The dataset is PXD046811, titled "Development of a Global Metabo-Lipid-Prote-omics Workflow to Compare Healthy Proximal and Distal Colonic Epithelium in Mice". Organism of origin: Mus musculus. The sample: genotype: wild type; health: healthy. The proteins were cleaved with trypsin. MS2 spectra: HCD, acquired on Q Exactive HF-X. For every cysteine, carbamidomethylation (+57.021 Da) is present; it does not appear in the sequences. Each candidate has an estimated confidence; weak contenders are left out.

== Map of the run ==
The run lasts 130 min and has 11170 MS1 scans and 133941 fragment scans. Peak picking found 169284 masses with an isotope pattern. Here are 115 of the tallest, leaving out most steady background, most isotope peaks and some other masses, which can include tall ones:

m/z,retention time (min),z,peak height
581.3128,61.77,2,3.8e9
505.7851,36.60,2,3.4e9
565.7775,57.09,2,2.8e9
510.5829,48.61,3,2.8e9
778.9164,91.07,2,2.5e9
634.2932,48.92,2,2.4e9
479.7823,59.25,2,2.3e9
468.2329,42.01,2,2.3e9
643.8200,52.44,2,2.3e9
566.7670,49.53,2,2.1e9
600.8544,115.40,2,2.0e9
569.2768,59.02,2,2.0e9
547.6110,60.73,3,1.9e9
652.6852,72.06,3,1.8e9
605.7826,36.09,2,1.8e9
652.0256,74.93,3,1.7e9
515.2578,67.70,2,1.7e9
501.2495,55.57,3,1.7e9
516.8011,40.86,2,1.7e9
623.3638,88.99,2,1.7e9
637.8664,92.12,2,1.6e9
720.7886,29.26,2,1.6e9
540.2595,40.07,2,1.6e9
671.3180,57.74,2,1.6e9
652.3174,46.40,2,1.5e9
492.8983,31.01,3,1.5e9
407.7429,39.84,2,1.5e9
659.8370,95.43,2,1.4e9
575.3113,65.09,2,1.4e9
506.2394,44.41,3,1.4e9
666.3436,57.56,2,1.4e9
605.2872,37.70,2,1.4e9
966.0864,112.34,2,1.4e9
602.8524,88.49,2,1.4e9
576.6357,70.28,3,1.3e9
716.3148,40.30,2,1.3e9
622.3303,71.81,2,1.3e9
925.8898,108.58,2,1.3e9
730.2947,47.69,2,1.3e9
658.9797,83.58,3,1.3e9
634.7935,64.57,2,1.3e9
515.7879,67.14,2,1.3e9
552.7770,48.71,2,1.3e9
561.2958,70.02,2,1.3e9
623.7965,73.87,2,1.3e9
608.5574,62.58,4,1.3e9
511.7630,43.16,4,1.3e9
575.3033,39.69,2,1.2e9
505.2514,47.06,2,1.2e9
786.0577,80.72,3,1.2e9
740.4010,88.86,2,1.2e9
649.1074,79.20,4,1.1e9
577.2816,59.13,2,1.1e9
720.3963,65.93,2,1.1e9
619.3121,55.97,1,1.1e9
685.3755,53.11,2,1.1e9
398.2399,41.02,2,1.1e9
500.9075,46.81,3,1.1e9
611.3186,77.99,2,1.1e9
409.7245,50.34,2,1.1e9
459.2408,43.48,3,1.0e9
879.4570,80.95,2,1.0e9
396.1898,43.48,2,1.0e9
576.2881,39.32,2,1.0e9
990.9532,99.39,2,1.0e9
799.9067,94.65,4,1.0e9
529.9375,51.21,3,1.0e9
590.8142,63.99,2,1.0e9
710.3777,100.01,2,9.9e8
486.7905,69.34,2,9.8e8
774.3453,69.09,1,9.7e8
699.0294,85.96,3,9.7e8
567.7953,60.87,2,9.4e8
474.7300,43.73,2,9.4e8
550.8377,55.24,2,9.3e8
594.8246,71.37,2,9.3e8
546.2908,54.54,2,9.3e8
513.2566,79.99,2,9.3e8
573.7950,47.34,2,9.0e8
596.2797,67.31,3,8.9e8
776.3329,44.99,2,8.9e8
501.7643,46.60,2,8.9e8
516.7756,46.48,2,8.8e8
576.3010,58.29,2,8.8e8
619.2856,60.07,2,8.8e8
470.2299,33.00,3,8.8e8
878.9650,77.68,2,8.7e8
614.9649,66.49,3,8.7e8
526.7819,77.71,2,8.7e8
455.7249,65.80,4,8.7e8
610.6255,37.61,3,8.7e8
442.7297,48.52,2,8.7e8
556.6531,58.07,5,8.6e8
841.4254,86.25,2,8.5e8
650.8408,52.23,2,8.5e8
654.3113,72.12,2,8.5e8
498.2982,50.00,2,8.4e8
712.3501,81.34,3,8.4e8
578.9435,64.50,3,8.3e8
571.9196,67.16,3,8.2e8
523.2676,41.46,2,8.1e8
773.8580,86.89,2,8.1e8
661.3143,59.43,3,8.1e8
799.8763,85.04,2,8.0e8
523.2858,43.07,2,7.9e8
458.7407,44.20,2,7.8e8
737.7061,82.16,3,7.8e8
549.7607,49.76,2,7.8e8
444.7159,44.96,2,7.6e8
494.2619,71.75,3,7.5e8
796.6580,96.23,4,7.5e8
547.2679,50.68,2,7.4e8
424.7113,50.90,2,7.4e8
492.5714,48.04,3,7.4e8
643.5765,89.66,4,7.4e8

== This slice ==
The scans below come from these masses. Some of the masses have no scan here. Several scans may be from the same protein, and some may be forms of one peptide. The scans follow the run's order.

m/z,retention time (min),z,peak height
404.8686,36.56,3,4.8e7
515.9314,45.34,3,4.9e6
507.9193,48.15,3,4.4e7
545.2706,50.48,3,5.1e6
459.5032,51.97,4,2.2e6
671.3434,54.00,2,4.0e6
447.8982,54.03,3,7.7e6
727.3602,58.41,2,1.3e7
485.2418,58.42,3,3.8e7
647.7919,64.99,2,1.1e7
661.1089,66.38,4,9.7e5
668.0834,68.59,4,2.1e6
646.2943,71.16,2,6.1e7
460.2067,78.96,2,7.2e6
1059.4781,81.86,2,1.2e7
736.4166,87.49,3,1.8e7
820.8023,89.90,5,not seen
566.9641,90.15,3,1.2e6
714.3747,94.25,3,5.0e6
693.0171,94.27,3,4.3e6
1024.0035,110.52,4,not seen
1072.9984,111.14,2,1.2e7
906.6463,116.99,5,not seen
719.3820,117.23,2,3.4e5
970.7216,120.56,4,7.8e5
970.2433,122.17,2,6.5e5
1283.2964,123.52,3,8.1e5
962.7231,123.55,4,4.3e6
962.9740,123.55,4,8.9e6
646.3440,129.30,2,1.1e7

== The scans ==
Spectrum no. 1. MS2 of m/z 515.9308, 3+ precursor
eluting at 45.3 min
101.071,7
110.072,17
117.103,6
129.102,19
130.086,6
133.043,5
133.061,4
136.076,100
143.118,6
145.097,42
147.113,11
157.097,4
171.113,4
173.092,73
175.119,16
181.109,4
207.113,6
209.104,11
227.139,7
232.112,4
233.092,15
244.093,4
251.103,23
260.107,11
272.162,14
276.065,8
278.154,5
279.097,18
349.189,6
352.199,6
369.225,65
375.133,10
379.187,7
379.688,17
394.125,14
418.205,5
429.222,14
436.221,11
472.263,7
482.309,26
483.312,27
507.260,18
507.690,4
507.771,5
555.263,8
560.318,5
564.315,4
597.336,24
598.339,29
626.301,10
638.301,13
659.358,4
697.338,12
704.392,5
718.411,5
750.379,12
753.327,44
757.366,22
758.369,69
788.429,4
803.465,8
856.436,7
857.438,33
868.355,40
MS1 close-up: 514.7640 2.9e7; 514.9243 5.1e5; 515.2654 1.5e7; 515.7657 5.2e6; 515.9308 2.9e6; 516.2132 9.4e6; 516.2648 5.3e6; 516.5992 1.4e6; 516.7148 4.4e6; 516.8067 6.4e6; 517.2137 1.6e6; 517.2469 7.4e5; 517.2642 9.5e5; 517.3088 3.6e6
Best match: HALLEADVAAHQDR [0.90]
Labelled peaks:
175.12  y1
418.21  y3
555.26  y4
626.30  y5
697.34  y6
209.10  b2
564.32  b5
750.38  b7
181.11  a2
101.07  imm. Q
110.07  imm. H
Probable second peptide in the scan: TAVCDIPPR (2+), giving b2 173.09, b3 272.16, y3 369.23, y4 482.31, y5 597.34, y6 757.37, y7 856.44

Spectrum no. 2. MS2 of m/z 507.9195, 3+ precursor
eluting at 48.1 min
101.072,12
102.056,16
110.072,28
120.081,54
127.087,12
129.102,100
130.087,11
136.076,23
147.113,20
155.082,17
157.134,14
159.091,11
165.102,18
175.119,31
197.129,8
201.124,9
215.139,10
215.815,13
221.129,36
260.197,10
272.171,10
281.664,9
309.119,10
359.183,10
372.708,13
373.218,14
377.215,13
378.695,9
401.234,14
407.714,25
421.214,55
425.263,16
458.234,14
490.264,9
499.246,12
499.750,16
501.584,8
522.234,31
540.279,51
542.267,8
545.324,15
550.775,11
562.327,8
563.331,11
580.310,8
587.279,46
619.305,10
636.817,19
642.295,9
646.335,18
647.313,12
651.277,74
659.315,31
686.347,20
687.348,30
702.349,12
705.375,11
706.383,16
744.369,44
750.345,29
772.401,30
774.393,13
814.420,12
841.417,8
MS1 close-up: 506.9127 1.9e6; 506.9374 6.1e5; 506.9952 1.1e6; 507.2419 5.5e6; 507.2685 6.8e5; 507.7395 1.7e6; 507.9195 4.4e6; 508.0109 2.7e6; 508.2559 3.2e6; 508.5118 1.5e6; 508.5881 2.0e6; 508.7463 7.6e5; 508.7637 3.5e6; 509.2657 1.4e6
Best match: VKEGMNIVEAM(ox)ER [0.90]
Labelled peaks:
175.12  y1
522.23  y4
651.28  y5
750.35  y6
659.32  b6
772.40  b7
458.23  y4-CH4SO
587.28  y5-CH4SO
686.35  y6-CH4SO
642.30  b6-NH3
102.06  imm. E

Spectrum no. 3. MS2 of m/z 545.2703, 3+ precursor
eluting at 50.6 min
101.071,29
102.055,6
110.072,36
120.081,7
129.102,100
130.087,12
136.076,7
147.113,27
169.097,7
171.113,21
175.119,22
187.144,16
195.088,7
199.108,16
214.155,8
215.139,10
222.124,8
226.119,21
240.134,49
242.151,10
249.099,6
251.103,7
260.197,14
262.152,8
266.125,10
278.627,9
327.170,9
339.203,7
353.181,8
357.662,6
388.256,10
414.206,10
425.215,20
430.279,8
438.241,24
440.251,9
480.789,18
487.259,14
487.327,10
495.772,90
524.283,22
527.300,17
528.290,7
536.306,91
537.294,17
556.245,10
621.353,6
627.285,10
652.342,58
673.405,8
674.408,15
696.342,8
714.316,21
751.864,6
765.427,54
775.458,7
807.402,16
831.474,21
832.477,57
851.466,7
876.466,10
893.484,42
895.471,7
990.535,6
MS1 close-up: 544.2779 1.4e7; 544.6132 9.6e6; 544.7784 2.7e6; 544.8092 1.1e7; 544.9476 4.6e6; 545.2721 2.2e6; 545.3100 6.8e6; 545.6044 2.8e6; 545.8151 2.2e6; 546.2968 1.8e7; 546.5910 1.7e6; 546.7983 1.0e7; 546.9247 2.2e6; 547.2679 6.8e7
Best match: HQLLEADISAHEDR [0.90]
Labelled peaks:
175.12  y1
556.25  y4
278.63  y4^2
627.29  y5
714.32  y6
357.66  y6^2
414.21  y7^2
266.13  b2
807.40  b7
249.10  b2-NH3
101.07  imm. Q
102.06  imm. E
110.07  imm. H

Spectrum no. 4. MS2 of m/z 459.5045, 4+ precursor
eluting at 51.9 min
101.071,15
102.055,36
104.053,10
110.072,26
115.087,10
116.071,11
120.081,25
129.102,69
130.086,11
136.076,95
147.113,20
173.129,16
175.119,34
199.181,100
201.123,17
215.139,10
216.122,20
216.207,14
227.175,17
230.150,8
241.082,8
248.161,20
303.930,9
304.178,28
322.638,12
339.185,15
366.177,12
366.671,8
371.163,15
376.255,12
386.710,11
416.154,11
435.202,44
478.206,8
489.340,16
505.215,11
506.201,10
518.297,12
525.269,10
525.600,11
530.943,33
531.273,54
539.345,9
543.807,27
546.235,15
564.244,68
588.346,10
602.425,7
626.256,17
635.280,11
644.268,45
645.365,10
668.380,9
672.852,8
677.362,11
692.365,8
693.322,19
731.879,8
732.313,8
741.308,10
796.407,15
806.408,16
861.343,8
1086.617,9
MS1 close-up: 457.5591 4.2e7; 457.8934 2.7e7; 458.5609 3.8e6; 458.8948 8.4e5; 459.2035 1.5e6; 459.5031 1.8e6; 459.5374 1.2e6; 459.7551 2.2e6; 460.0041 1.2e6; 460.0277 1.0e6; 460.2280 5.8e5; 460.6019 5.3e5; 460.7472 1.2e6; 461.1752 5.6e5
Best match: LIQEQHPEEELIKTK [0.99]
Labelled peaks:
147.11  y1
248.16  y2
376.26  y3
489.34  y4
602.43  y5
543.81  y9^2
227.18  b2
129.10  y1-H2O
130.09  y1-NH3
230.15  y2-H2O
116.07  y2-NH3^2
731.88  y12-H2O^2
796.41  y13-NH3^2
199.18  a2
101.07  imm. Q
102.06  imm. E
110.07  imm. H
Probable second peptide in the scan: YDHLDPAEMER (3+), giving y1 175.12, b3 416.15, y3 435.20, y4 564.24, y5 635.28, b5 644.27

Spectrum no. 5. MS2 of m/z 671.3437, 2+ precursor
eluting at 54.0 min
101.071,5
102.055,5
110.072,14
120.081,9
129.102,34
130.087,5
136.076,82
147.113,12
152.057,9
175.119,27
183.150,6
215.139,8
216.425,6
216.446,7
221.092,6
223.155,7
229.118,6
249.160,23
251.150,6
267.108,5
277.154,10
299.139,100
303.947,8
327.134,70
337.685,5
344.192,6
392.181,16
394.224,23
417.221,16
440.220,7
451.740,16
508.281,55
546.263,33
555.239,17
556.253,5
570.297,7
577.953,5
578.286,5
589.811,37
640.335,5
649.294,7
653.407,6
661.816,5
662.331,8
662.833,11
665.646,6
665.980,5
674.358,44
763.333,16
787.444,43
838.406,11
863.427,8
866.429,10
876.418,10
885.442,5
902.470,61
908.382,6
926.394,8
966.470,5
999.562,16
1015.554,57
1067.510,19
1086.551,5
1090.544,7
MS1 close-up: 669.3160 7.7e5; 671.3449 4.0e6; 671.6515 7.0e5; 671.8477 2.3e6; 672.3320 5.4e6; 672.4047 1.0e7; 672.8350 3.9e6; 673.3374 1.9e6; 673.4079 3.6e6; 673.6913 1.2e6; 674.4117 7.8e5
Best match: YYLDLKENQR [0.99]
Labelled peaks:
175.12  y1
417.22  y3
546.26  y4
674.36  y5
337.69  y5^2
787.44  y6
394.22  y6^2
902.47  y7
451.74  y7^2
1015.55  y8
508.28  y8^2
589.81  y9^2
327.13  b2
440.22  b3
885.44  y7-NH3
299.14  a2
662.83  precursor-NH3^2
229.12  int LD
249.16  int YL-CO
277.15  int YL
392.18  int YLD
101.07  imm. Q
102.06  imm. E
136.08  imm. Y

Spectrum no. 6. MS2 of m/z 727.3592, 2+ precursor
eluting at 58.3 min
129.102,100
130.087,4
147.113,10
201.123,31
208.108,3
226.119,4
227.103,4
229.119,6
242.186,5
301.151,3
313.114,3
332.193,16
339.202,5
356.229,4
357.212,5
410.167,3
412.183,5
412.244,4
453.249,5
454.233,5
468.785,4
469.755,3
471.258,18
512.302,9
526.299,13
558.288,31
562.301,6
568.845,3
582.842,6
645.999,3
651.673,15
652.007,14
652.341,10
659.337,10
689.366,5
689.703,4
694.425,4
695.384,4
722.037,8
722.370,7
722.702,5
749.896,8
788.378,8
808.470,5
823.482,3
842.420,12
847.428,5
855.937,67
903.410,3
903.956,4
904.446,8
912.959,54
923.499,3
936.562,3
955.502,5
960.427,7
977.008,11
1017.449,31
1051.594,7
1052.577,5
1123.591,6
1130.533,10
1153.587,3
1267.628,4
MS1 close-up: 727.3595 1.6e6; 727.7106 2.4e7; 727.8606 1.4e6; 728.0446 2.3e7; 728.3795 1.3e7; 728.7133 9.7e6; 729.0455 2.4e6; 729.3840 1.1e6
Best match: ESNPALGIDCLHK [0.90]
Labelled peaks:
147.11  y1
842.42  y7
955.50  y8
1123.59  y10
562.30  y10^2
129.10  y1-H2O
130.09  y1-NH3
313.11  b3-H2O
410.17  b4-H2O
Probable second peptide in the scan: DLKNPDRVLIGGDETPEGQK (3+), giving b2 229.12, y3 332.19, b3 357.21, b4 471.26, y5 558.29, y6 659.34, y7 788.38, y8 903.41, y9 960.43, y10 1017.45, b9 1051.59, y11 1130.53

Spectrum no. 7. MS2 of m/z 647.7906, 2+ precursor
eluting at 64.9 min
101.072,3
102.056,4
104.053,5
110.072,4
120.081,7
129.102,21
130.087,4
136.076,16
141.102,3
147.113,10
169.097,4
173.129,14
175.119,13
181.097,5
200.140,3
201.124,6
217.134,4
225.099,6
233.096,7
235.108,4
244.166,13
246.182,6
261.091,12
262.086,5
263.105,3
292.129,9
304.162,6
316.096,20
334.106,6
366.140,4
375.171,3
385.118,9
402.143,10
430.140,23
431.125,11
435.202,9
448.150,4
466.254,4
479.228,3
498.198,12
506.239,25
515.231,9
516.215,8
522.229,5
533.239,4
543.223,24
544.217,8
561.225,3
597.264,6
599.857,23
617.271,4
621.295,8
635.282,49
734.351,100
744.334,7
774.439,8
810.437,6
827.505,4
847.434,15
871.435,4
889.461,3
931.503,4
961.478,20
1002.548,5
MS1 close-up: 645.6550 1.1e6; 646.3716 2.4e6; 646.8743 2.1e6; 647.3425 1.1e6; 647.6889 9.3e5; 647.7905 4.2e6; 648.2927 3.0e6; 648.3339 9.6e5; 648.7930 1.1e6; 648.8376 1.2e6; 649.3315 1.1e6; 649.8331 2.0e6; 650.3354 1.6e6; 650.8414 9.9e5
Best match: EGM(ox)NIVEAMER [0.99]
Labelled peaks:
175.12  y1
304.16  y2
435.20  y3
506.24  y4
635.28  y5
734.35  y6
847.43  y7
961.48  y8
334.11  b3
448.15  b4
617.27  y5-H2O
316.10  b3-H2O
430.14  b4-H2O
431.13  b4-NH3
543.22  b5-H2O
102.06  a1
233.10  int ME-CO
261.09  int ME
262.09  int M(ox)N
375.17  int M(ox)NI
104.05  imm. M

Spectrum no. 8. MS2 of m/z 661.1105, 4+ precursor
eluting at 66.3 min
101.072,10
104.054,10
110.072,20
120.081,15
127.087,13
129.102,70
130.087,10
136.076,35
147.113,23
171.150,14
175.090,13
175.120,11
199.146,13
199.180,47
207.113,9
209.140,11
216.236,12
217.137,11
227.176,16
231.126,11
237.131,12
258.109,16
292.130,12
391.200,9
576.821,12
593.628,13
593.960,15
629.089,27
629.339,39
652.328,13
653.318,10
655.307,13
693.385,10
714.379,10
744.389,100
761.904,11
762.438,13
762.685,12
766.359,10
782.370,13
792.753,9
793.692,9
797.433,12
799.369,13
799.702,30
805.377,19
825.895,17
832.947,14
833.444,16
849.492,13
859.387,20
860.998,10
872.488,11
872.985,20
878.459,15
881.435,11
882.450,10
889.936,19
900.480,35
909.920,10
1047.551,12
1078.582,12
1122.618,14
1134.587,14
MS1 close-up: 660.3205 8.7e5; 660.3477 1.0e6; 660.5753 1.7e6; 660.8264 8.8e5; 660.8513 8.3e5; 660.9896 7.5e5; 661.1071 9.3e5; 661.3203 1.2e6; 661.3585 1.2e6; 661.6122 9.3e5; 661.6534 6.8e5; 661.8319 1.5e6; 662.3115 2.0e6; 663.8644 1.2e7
Best match: KHALLEADVAAHQDRIDGITIQAR [0.90]
Labelled peaks:
175.12  y1
629.34  y11^2
693.39  y12^2
761.90  y13^2
797.43  y14^2
832.95  y15^2
792.75  y22^3
878.46  b8
1134.59  b21^2
101.07  imm. Q
110.07  imm. H
833.44  y15^2 iso1

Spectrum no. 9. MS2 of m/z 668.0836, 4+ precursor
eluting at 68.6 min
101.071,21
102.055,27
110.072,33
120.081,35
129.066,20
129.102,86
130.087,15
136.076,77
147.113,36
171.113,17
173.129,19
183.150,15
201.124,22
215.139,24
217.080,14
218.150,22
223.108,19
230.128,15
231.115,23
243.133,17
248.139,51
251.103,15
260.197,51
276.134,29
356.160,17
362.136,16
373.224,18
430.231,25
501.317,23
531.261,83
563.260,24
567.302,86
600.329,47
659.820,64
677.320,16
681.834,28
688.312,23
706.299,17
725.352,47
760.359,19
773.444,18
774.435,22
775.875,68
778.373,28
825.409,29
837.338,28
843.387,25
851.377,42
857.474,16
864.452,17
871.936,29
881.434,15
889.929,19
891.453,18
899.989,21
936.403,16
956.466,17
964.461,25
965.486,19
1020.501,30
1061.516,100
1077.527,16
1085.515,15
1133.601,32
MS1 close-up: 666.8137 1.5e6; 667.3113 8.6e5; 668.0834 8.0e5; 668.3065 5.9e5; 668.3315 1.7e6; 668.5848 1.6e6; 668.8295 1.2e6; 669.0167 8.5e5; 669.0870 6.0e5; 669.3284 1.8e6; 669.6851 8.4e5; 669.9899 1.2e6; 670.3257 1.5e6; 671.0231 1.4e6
Best match: AKSDFQTLEVTSNDPATFTDKPTR [0.99]
Labelled peaks:
373.22  y3
501.32  y4
864.45  y7
1133.60  y10
567.30  y10^2
681.83  y12^2
725.35  y13^2
775.88  y14^2
825.41  y15^2
889.93  y16^2
677.32  b6
778.37  b7
891.45  b8
1020.50  b9
531.26  b5-H2O
760.36  b7-H2O
101.07  imm. Q
102.06  imm. E
120.08  imm. F

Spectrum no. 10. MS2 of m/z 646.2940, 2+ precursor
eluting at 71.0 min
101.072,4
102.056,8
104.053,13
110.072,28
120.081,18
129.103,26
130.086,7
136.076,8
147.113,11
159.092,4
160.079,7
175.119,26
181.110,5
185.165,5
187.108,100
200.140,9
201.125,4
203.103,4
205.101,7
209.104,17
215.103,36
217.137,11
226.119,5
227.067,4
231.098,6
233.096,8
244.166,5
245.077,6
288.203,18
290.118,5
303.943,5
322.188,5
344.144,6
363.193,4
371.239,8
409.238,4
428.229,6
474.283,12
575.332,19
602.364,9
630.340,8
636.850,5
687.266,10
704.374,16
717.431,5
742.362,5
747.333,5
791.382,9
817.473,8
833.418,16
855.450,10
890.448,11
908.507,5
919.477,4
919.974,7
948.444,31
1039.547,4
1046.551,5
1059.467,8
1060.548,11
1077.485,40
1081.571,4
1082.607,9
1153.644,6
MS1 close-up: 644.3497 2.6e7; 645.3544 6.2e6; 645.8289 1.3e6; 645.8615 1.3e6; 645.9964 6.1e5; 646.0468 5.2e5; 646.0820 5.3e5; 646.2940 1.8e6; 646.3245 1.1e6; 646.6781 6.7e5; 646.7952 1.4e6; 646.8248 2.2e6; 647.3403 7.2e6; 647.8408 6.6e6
Best match: DVEDEETWIR [0.99]
Labelled peaks:
175.12  y1
288.20  y2
474.28  y3
575.33  y4
704.37  y5
833.42  y6
948.44  y7
1077.49  y8
215.10  b2
344.14  b3
1059.47  y8-H2O
187.11  a2
203.10  int ET-CO
227.07  int ED-H2O
231.10  int ET
245.08  int ED
102.06  imm. E
159.09  imm. W
Probable second peptide in the scan: MTGLVDEAIDTK (2+), giving y1 147.11, b2 233.10, b3 290.12, y7 791.38, y8 890.45, y10 1060.55

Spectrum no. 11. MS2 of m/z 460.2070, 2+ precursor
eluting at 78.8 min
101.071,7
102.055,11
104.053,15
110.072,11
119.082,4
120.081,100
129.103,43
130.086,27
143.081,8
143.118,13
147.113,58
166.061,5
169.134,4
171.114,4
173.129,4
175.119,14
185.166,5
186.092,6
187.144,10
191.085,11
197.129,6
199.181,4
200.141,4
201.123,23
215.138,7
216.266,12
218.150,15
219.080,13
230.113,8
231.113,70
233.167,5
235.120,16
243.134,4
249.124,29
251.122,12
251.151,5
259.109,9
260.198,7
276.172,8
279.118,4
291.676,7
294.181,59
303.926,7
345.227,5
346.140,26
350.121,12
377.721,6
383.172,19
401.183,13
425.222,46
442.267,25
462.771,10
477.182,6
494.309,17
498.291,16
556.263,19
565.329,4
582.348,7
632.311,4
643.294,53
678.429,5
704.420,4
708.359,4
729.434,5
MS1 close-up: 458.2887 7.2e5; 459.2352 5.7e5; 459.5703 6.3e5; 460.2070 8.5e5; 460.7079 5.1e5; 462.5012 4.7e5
Best match: EFSMMFK [0.99]
Labelled peaks:
147.11  y1
294.18  y2
425.22  y3
556.26  y4
643.29  y5
129.10  y1-H2O
130.09  y1-NH3
276.17  y2-H2O
259.11  b2-H2O
346.14  b3-H2O
477.18  b4-H2O
102.06  a1
249.12  a2
191.09  int SM-CO
219.08  int SM
251.12  int MF-CO
279.12  int MF
350.12  int SMM
104.05  imm. M
120.08  imm. F

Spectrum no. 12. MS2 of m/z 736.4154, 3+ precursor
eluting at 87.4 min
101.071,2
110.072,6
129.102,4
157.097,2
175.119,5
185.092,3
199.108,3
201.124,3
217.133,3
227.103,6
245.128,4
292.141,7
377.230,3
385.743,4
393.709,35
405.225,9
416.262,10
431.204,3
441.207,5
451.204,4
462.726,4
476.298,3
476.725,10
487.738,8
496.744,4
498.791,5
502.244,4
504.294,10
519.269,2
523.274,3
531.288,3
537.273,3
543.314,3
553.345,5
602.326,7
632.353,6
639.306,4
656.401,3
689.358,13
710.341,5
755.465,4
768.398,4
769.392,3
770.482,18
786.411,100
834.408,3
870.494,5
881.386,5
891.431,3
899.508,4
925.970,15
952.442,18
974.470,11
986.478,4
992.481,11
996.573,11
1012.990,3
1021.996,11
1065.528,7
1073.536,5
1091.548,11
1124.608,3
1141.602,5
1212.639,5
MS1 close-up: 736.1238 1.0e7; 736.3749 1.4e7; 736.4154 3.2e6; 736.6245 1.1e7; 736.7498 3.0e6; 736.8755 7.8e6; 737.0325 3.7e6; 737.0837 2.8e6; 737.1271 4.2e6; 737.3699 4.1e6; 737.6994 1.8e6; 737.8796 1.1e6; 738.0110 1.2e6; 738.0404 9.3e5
Best match: ISDKVLVDINNPEPLIQTAK [0.90]
Labelled peaks:
770.48  y7
385.74  y7^2
996.57  y9
498.79  y9^2
201.12  b2
543.31  b5
656.40  b6
755.47  b7
870.49  b8
129.10  y1-H2O
377.23  y7-NH3^2
101.07  imm. Q

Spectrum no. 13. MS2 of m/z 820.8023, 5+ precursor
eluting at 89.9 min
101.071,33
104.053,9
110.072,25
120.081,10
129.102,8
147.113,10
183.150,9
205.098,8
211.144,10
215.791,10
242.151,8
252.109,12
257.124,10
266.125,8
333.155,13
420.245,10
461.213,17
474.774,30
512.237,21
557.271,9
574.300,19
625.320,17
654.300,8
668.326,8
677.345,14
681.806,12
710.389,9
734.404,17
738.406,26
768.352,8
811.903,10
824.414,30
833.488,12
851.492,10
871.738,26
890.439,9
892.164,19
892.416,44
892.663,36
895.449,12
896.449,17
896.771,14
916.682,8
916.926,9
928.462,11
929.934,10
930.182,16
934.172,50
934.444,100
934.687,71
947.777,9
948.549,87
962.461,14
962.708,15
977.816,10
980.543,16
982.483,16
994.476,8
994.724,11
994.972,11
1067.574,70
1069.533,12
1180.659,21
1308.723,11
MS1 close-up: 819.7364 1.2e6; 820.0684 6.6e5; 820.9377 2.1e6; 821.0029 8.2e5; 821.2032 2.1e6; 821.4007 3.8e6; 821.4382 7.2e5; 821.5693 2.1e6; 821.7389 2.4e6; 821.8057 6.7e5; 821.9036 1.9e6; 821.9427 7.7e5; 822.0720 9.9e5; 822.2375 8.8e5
Best match: HQLLEADISAHEDRLKDLN(-nh3)SQADSLM(ox)TSSAFDTSQVK [0.20]; else HQLLEADISAHEDRLKDLNSQ(-nh3)ADSLM(ox)TSSAFDTSQVK [0.10]
These differ only in where the modification sits.
Labelled peaks for the leading candidate:
147.11  y1
677.35  y6
824.41  y7
895.45  y8
982.48  y9
1069.53  y10
962.46  y26^3
266.13  b2
928.46  b25^3
129.10  y1-H2O
101.07  imm. Q
104.05  imm. M
110.07  imm. H
120.08  imm. F

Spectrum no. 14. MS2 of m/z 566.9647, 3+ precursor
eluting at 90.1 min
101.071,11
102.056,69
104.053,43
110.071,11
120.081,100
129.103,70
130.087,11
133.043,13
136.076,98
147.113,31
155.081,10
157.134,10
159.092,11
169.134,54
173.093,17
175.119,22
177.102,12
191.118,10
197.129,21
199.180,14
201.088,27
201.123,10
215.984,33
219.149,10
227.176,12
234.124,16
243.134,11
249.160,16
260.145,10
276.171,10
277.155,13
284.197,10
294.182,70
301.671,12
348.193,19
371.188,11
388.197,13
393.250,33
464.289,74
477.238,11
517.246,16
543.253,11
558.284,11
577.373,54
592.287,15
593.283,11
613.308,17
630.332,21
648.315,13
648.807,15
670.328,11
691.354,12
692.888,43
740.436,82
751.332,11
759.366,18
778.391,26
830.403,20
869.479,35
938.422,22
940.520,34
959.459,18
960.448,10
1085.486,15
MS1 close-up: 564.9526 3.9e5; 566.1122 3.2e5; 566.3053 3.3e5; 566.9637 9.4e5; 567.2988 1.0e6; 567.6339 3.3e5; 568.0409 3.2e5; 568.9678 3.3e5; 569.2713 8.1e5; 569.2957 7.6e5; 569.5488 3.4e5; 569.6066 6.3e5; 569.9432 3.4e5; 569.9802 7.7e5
Best match: MKQELEAEYLAVFK [0.99]
Labelled peaks:
147.11  y1
294.18  y2
393.25  y3
197.13  y3^2
464.29  y4
577.37  y5
740.44  y6
869.48  y7
940.52  y8
260.15  b2
388.20  b3
517.25  b4
630.33  b5
759.37  b6
830.40  b7
959.46  b8
129.10  y1-H2O
130.09  y1-NH3
276.17  y2-H2O
277.16  y2-NH3
613.31  b5-NH3
371.19  b6-H2O^2
173.09  int EA-CO
201.09  int EA
243.13  int EL
284.20  int LAV
348.19  int YLA
477.24  int AEYL
101.07  imm. Q
102.06  imm. E
104.05  imm. M
120.08  imm. F
136.08  imm. Y

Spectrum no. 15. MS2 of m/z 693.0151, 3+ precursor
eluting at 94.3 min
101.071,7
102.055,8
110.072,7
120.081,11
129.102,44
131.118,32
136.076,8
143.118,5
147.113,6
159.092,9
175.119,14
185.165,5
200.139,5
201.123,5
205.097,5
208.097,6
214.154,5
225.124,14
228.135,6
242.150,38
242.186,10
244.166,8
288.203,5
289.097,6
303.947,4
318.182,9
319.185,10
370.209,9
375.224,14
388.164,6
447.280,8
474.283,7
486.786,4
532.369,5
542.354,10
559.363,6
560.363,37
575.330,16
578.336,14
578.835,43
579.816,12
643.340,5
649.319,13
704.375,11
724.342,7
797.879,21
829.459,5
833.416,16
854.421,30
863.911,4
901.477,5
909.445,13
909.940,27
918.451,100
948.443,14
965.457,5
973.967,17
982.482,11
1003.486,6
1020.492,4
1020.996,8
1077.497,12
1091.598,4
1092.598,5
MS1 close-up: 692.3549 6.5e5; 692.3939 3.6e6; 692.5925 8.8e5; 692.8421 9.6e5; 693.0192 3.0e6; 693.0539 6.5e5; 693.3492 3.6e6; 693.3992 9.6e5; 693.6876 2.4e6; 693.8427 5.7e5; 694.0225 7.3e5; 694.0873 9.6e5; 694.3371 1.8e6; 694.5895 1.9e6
Against scan 10, this peptide measures about 785.45 Da heavier. The peaks in common include scan 10's y1, y2, y3, y4, y5, y6 and y7.
Best match: LQQLFRDVEDEETWIR [0.99]
Labelled peaks:
175.12  y1
288.20  y2
474.28  y3
575.33  y4
704.38  y5
833.42  y6
948.44  y7
724.34  y11^2
797.88  y12^2
854.42  y13^2
918.45  y14^2
982.48  y15^2
242.15  b2
370.21  b3
909.45  y14-H2O^2
909.94  y14-NH3^2
973.97  y15-NH3^2
225.12  b2-NH3
214.15  a2
101.07  imm. Q
102.06  imm. E
120.08  imm. F
159.09  imm. W

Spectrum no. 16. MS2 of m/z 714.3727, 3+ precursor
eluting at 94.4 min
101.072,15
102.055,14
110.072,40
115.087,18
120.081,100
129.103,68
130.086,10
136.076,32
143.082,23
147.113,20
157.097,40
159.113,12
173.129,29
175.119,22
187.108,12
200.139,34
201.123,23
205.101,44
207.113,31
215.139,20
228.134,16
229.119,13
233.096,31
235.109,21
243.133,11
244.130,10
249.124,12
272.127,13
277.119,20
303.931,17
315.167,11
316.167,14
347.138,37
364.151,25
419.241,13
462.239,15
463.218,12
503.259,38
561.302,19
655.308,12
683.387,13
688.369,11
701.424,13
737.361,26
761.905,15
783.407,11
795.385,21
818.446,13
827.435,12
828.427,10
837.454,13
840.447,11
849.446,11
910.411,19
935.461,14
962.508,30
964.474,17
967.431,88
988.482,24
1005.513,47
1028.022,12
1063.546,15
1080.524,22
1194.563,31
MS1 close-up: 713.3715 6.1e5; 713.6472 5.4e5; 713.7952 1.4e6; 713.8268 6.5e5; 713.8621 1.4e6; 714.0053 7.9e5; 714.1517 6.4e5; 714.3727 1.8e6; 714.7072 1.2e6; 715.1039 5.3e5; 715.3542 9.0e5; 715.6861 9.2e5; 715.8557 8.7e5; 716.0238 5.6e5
Best match: VSFELFADKVPK(carb)TAENFR [0.40]
Labelled peaks:
175.12  y1
737.36  y6
1005.51  y8
503.26  y8^2
783.41  y13^2
187.11  b2
463.22  b4
988.48  y8-NH3
316.17  b3-H2O
159.11  a2
315.17  int ADK
364.15  int SFE
462.24  int FADK
102.06  imm. E
120.08  imm. F

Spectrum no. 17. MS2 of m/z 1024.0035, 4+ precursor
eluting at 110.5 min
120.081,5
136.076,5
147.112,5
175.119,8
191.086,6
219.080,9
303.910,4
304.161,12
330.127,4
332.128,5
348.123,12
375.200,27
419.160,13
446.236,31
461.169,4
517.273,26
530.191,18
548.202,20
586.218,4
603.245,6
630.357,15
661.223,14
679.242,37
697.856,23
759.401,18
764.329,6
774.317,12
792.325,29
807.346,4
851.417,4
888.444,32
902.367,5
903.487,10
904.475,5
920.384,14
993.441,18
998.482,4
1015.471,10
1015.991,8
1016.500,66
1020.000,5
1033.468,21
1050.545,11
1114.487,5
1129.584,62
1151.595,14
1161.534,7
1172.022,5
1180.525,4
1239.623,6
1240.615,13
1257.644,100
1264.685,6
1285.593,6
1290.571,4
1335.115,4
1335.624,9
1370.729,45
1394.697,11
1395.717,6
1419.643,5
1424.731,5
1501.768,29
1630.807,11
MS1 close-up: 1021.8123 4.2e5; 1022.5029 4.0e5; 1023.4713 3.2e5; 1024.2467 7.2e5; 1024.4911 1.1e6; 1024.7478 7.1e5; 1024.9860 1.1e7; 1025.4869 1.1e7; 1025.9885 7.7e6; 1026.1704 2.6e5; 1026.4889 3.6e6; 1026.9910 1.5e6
Best match: QHEDFVWLHDTLTETTDYAGLIIPPAPTKPDFDGPR [0.60]
Labelled peaks:
175.12  y1
1394.70  y13
697.86  y13^2
1180.53  b20^2
1172.02  b20-NH3^2
120.08  imm. F
136.08  imm. Y

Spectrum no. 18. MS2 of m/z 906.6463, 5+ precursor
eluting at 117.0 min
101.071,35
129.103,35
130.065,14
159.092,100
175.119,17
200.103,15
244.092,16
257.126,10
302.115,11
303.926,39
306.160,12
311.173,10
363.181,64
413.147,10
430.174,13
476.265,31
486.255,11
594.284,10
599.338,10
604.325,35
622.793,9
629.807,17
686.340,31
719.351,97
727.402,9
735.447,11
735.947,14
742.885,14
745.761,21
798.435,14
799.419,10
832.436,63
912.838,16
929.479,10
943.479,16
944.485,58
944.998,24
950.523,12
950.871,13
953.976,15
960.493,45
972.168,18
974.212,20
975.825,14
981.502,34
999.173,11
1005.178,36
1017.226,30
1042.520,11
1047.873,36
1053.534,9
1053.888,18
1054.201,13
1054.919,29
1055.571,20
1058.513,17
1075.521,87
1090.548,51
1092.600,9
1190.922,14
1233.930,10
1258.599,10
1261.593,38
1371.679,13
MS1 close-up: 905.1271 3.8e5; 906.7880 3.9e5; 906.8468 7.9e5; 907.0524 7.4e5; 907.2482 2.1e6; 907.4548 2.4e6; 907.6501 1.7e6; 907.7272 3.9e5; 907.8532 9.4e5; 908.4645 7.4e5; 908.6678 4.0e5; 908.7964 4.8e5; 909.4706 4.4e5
Best match: unknown

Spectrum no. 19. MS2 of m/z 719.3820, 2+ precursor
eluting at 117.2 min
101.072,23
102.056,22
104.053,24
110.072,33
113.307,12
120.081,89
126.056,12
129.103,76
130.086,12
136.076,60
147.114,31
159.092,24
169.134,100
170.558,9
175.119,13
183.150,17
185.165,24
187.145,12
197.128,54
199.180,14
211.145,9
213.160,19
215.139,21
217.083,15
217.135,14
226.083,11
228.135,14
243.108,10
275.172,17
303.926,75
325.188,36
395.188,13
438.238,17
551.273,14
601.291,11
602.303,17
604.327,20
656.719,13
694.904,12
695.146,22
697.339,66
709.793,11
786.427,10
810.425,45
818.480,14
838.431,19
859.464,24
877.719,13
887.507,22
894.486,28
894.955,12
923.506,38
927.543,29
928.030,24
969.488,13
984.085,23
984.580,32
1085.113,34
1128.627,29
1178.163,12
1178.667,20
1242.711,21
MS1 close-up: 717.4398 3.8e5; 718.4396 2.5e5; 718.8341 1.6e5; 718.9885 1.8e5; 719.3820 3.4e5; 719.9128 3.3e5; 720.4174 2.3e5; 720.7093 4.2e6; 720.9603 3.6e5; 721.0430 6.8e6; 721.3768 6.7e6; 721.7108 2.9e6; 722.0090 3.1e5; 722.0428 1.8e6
Best match: no reliable match

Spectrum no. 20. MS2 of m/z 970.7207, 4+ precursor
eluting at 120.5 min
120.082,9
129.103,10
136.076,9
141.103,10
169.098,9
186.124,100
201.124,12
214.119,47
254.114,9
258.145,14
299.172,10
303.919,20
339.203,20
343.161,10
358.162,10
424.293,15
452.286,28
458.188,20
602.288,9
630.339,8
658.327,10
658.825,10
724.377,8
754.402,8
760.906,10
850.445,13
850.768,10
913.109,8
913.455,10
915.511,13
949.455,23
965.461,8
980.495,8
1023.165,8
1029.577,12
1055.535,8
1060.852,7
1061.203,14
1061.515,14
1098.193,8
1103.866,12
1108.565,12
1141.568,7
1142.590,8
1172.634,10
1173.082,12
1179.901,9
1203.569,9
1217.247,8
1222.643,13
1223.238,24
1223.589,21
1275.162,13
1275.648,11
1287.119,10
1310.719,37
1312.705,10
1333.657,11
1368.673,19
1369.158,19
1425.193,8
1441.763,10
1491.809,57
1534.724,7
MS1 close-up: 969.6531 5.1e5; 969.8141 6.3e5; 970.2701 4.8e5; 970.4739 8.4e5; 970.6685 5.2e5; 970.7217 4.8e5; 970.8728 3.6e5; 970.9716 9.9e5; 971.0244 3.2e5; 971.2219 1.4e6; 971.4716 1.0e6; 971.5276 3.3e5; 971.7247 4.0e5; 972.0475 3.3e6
Best match: NVEDIELW(diox)LYEVEGHLASDDYGKDLTNVQNLQK [0.35]
Labelled peaks:
1172.63  y10
760.91  y13^2
1108.57  y20^2
1173.08  y21^2
1287.12  y23^2
1368.67  y24^2
1425.19  y25^2
1023.17  y26^3
1060.85  y27^3
1103.87  y28^3
1141.57  y29^3
1179.90  y30^3
214.12  b2
343.16  b3
458.19  b4
129.10  y1-H2O
258.15  y2-NH3
186.12  a2
358.16  int EDI
136.08  imm. Y

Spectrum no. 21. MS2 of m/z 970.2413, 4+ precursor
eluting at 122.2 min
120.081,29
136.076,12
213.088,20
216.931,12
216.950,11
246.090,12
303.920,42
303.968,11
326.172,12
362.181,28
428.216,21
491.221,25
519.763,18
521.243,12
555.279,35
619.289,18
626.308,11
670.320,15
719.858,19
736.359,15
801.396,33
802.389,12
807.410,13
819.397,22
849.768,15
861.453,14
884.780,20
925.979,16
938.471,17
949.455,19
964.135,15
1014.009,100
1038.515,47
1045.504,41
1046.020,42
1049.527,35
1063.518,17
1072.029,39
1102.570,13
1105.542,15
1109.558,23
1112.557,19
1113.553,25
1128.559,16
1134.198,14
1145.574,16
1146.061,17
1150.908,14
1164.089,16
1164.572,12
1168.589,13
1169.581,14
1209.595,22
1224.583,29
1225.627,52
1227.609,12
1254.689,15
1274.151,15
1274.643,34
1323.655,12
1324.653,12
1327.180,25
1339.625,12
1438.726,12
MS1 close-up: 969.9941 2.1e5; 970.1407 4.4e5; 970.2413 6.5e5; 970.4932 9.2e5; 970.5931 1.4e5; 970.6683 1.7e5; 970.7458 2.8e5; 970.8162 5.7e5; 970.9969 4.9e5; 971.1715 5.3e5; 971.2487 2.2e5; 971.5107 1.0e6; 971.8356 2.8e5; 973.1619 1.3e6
Best match: VAEQVGIDKGDIPDLTQAPSSLMETLEQHLNTLEGK at M+1 [0.50]
Labelled peaks:
1168.59  y10
1014.01  y18^2
1049.53  y19^2
1113.55  y20^2
1164.09  y21^2
884.78  y24^3
428.22  b4
1112.56  b11
1225.63  b12
925.98  b18^2
1109.56  b22-NH3^2
326.17  int DIP
555.28  int PDLTQ

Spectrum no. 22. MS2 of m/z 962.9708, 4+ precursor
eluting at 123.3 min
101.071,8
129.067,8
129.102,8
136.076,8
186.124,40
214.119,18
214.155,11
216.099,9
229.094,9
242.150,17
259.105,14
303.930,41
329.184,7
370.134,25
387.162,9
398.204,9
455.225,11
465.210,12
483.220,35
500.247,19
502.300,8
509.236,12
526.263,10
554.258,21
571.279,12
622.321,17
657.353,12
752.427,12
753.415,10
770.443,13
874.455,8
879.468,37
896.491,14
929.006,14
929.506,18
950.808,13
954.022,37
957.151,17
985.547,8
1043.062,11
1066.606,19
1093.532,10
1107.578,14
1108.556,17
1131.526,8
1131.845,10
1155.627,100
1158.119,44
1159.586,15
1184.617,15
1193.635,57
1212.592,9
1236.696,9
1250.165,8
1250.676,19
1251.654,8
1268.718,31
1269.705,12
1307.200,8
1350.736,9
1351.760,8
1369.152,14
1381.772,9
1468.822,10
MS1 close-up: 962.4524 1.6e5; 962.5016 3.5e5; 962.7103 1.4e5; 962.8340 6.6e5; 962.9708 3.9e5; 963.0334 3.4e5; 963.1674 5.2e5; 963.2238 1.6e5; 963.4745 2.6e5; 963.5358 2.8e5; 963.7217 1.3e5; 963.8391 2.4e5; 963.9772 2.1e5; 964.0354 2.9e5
Best match: no confident match

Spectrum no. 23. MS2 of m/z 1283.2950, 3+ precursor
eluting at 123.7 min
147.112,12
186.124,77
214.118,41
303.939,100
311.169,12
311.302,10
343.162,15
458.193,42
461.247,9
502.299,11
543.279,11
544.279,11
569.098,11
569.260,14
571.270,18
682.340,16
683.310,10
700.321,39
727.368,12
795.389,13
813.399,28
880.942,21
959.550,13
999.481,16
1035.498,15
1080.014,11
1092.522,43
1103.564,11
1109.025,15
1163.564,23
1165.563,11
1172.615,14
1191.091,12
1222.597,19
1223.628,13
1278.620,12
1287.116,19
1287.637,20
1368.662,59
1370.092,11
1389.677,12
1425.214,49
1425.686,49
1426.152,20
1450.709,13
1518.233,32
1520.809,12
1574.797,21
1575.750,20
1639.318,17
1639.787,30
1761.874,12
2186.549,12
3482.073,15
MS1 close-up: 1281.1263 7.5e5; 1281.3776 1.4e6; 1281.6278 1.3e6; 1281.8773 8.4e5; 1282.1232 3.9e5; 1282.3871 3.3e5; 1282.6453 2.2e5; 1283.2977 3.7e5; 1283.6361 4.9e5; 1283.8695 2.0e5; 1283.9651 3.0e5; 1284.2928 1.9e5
Best match: NVEDIELWLYEVEGHLASDDYGKDLTNVQNLQK [0.90]
Labelled peaks:
147.11  y1
502.30  y4
1172.62  y10
1520.81  y13
1222.60  y22^2
1287.12  y23^2
1368.66  y24^2
1425.21  y25^2
1518.23  y26^2
1574.80  y27^2
1639.32  y28^2
214.12  b2
343.16  b3
458.19  b4
571.27  b5
700.32  b6
813.40  b7
999.48  b8
1278.62  y23-NH3^2
795.39  b7-H2O
186.12  a2
543.28  a5

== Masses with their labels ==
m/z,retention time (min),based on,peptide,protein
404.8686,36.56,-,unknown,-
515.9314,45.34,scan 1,HALLEADVAAHQDR,Sptan1
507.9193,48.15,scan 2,VKEGMNIVEAM(ox)ER,Ppia
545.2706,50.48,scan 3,HQLLEADISAHEDR,Sptan1
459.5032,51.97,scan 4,LIQEQHPEEELIKTK,Sptan1
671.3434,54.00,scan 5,YYLDLKENQR,Purb (or a close relative)
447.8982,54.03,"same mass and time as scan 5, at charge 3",YYLDLKENQR,Purb (or a close relative)
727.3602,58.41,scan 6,ESNPALGIDCLHK,Cct5
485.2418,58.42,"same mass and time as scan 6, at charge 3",ESNPALGIDCLHK,Cct5
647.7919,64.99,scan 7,EGM(ox)NIVEAMER,Ppia
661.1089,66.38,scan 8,KHALLEADVAAHQDRIDGITIQAR,Sptan1
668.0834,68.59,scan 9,AKSDFQTLEVTSNDPATFTDKPTR,Pecam1
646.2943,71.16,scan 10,DVEDEETWIR,Sptan1
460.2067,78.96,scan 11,EFSMMFK,Sptan1
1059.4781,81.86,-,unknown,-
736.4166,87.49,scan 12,ISDKVLVDINNPEPLIQTAK,Cct5
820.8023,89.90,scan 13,HQLLEADISAHEDRLKDLN(-nh3)SQADSLM(ox)TSSAFDTSQVK (only a guess),"Sptan1, if the peptide is right"
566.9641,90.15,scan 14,MKQELEAEYLAVFK,Snx5
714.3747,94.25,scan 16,VSFELFADKVPK(carb)TAENFR (only a guess),"Ppia, if the peptide is right"
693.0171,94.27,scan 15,LQQLFRDVEDEETWIR,Sptan1
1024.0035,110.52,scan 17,QHEDFVWLHDTLTETTDYAGLIIPPAPTKPDFDGPR (uncertain),"Snx5, if the peptide is right"
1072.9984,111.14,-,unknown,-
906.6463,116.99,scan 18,unknown,-
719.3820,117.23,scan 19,unknown,-
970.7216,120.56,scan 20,NVEDIELW(diox)LYEVEGHLASDDYGKDLTNVQNLQK (only a guess),"Sptan1, if the peptide is right"
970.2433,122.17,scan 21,VAEQVGIDKGDIPDLTQAPSSLMETLEQHLNTLEGK at M+1 (uncertain),"Snap91, if the peptide is right"
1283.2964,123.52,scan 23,NVEDIELWLYEVEGHLASDDYGKDLTNVQNLQK,Sptan1
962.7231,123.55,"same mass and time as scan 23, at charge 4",NVEDIELWLYEVEGHLASDDYGKDLTNVQNLQK,Sptan1
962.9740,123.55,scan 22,unknown,-
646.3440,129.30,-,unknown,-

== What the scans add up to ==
- Scans 1, 3, 4, 8, 10, 11, 15 and 23: 8 peptides of Spectrin alpha chain, non-erythrocytic 1 (Sptan1, P16546). These scans cover residues 215-229, 686-742, 786-801, 1700-1713 and 2327-2333 of its 2472 residues. Scans 13 and 20 may belong here too.
- Scans 2 and 7: 2 peptides of Peptidyl-prolyl cis-trans isomerase A (Ppia, P17742). These scans cover residues 132-144 of its 164 residues. Scan 16 may belong here too.
- Scans 6 and 12: 2 peptides of T-complex protein 1 subunit epsilon (Cct5, P80316). These scans cover residues 151-170 and 484-496 of its 541 residues.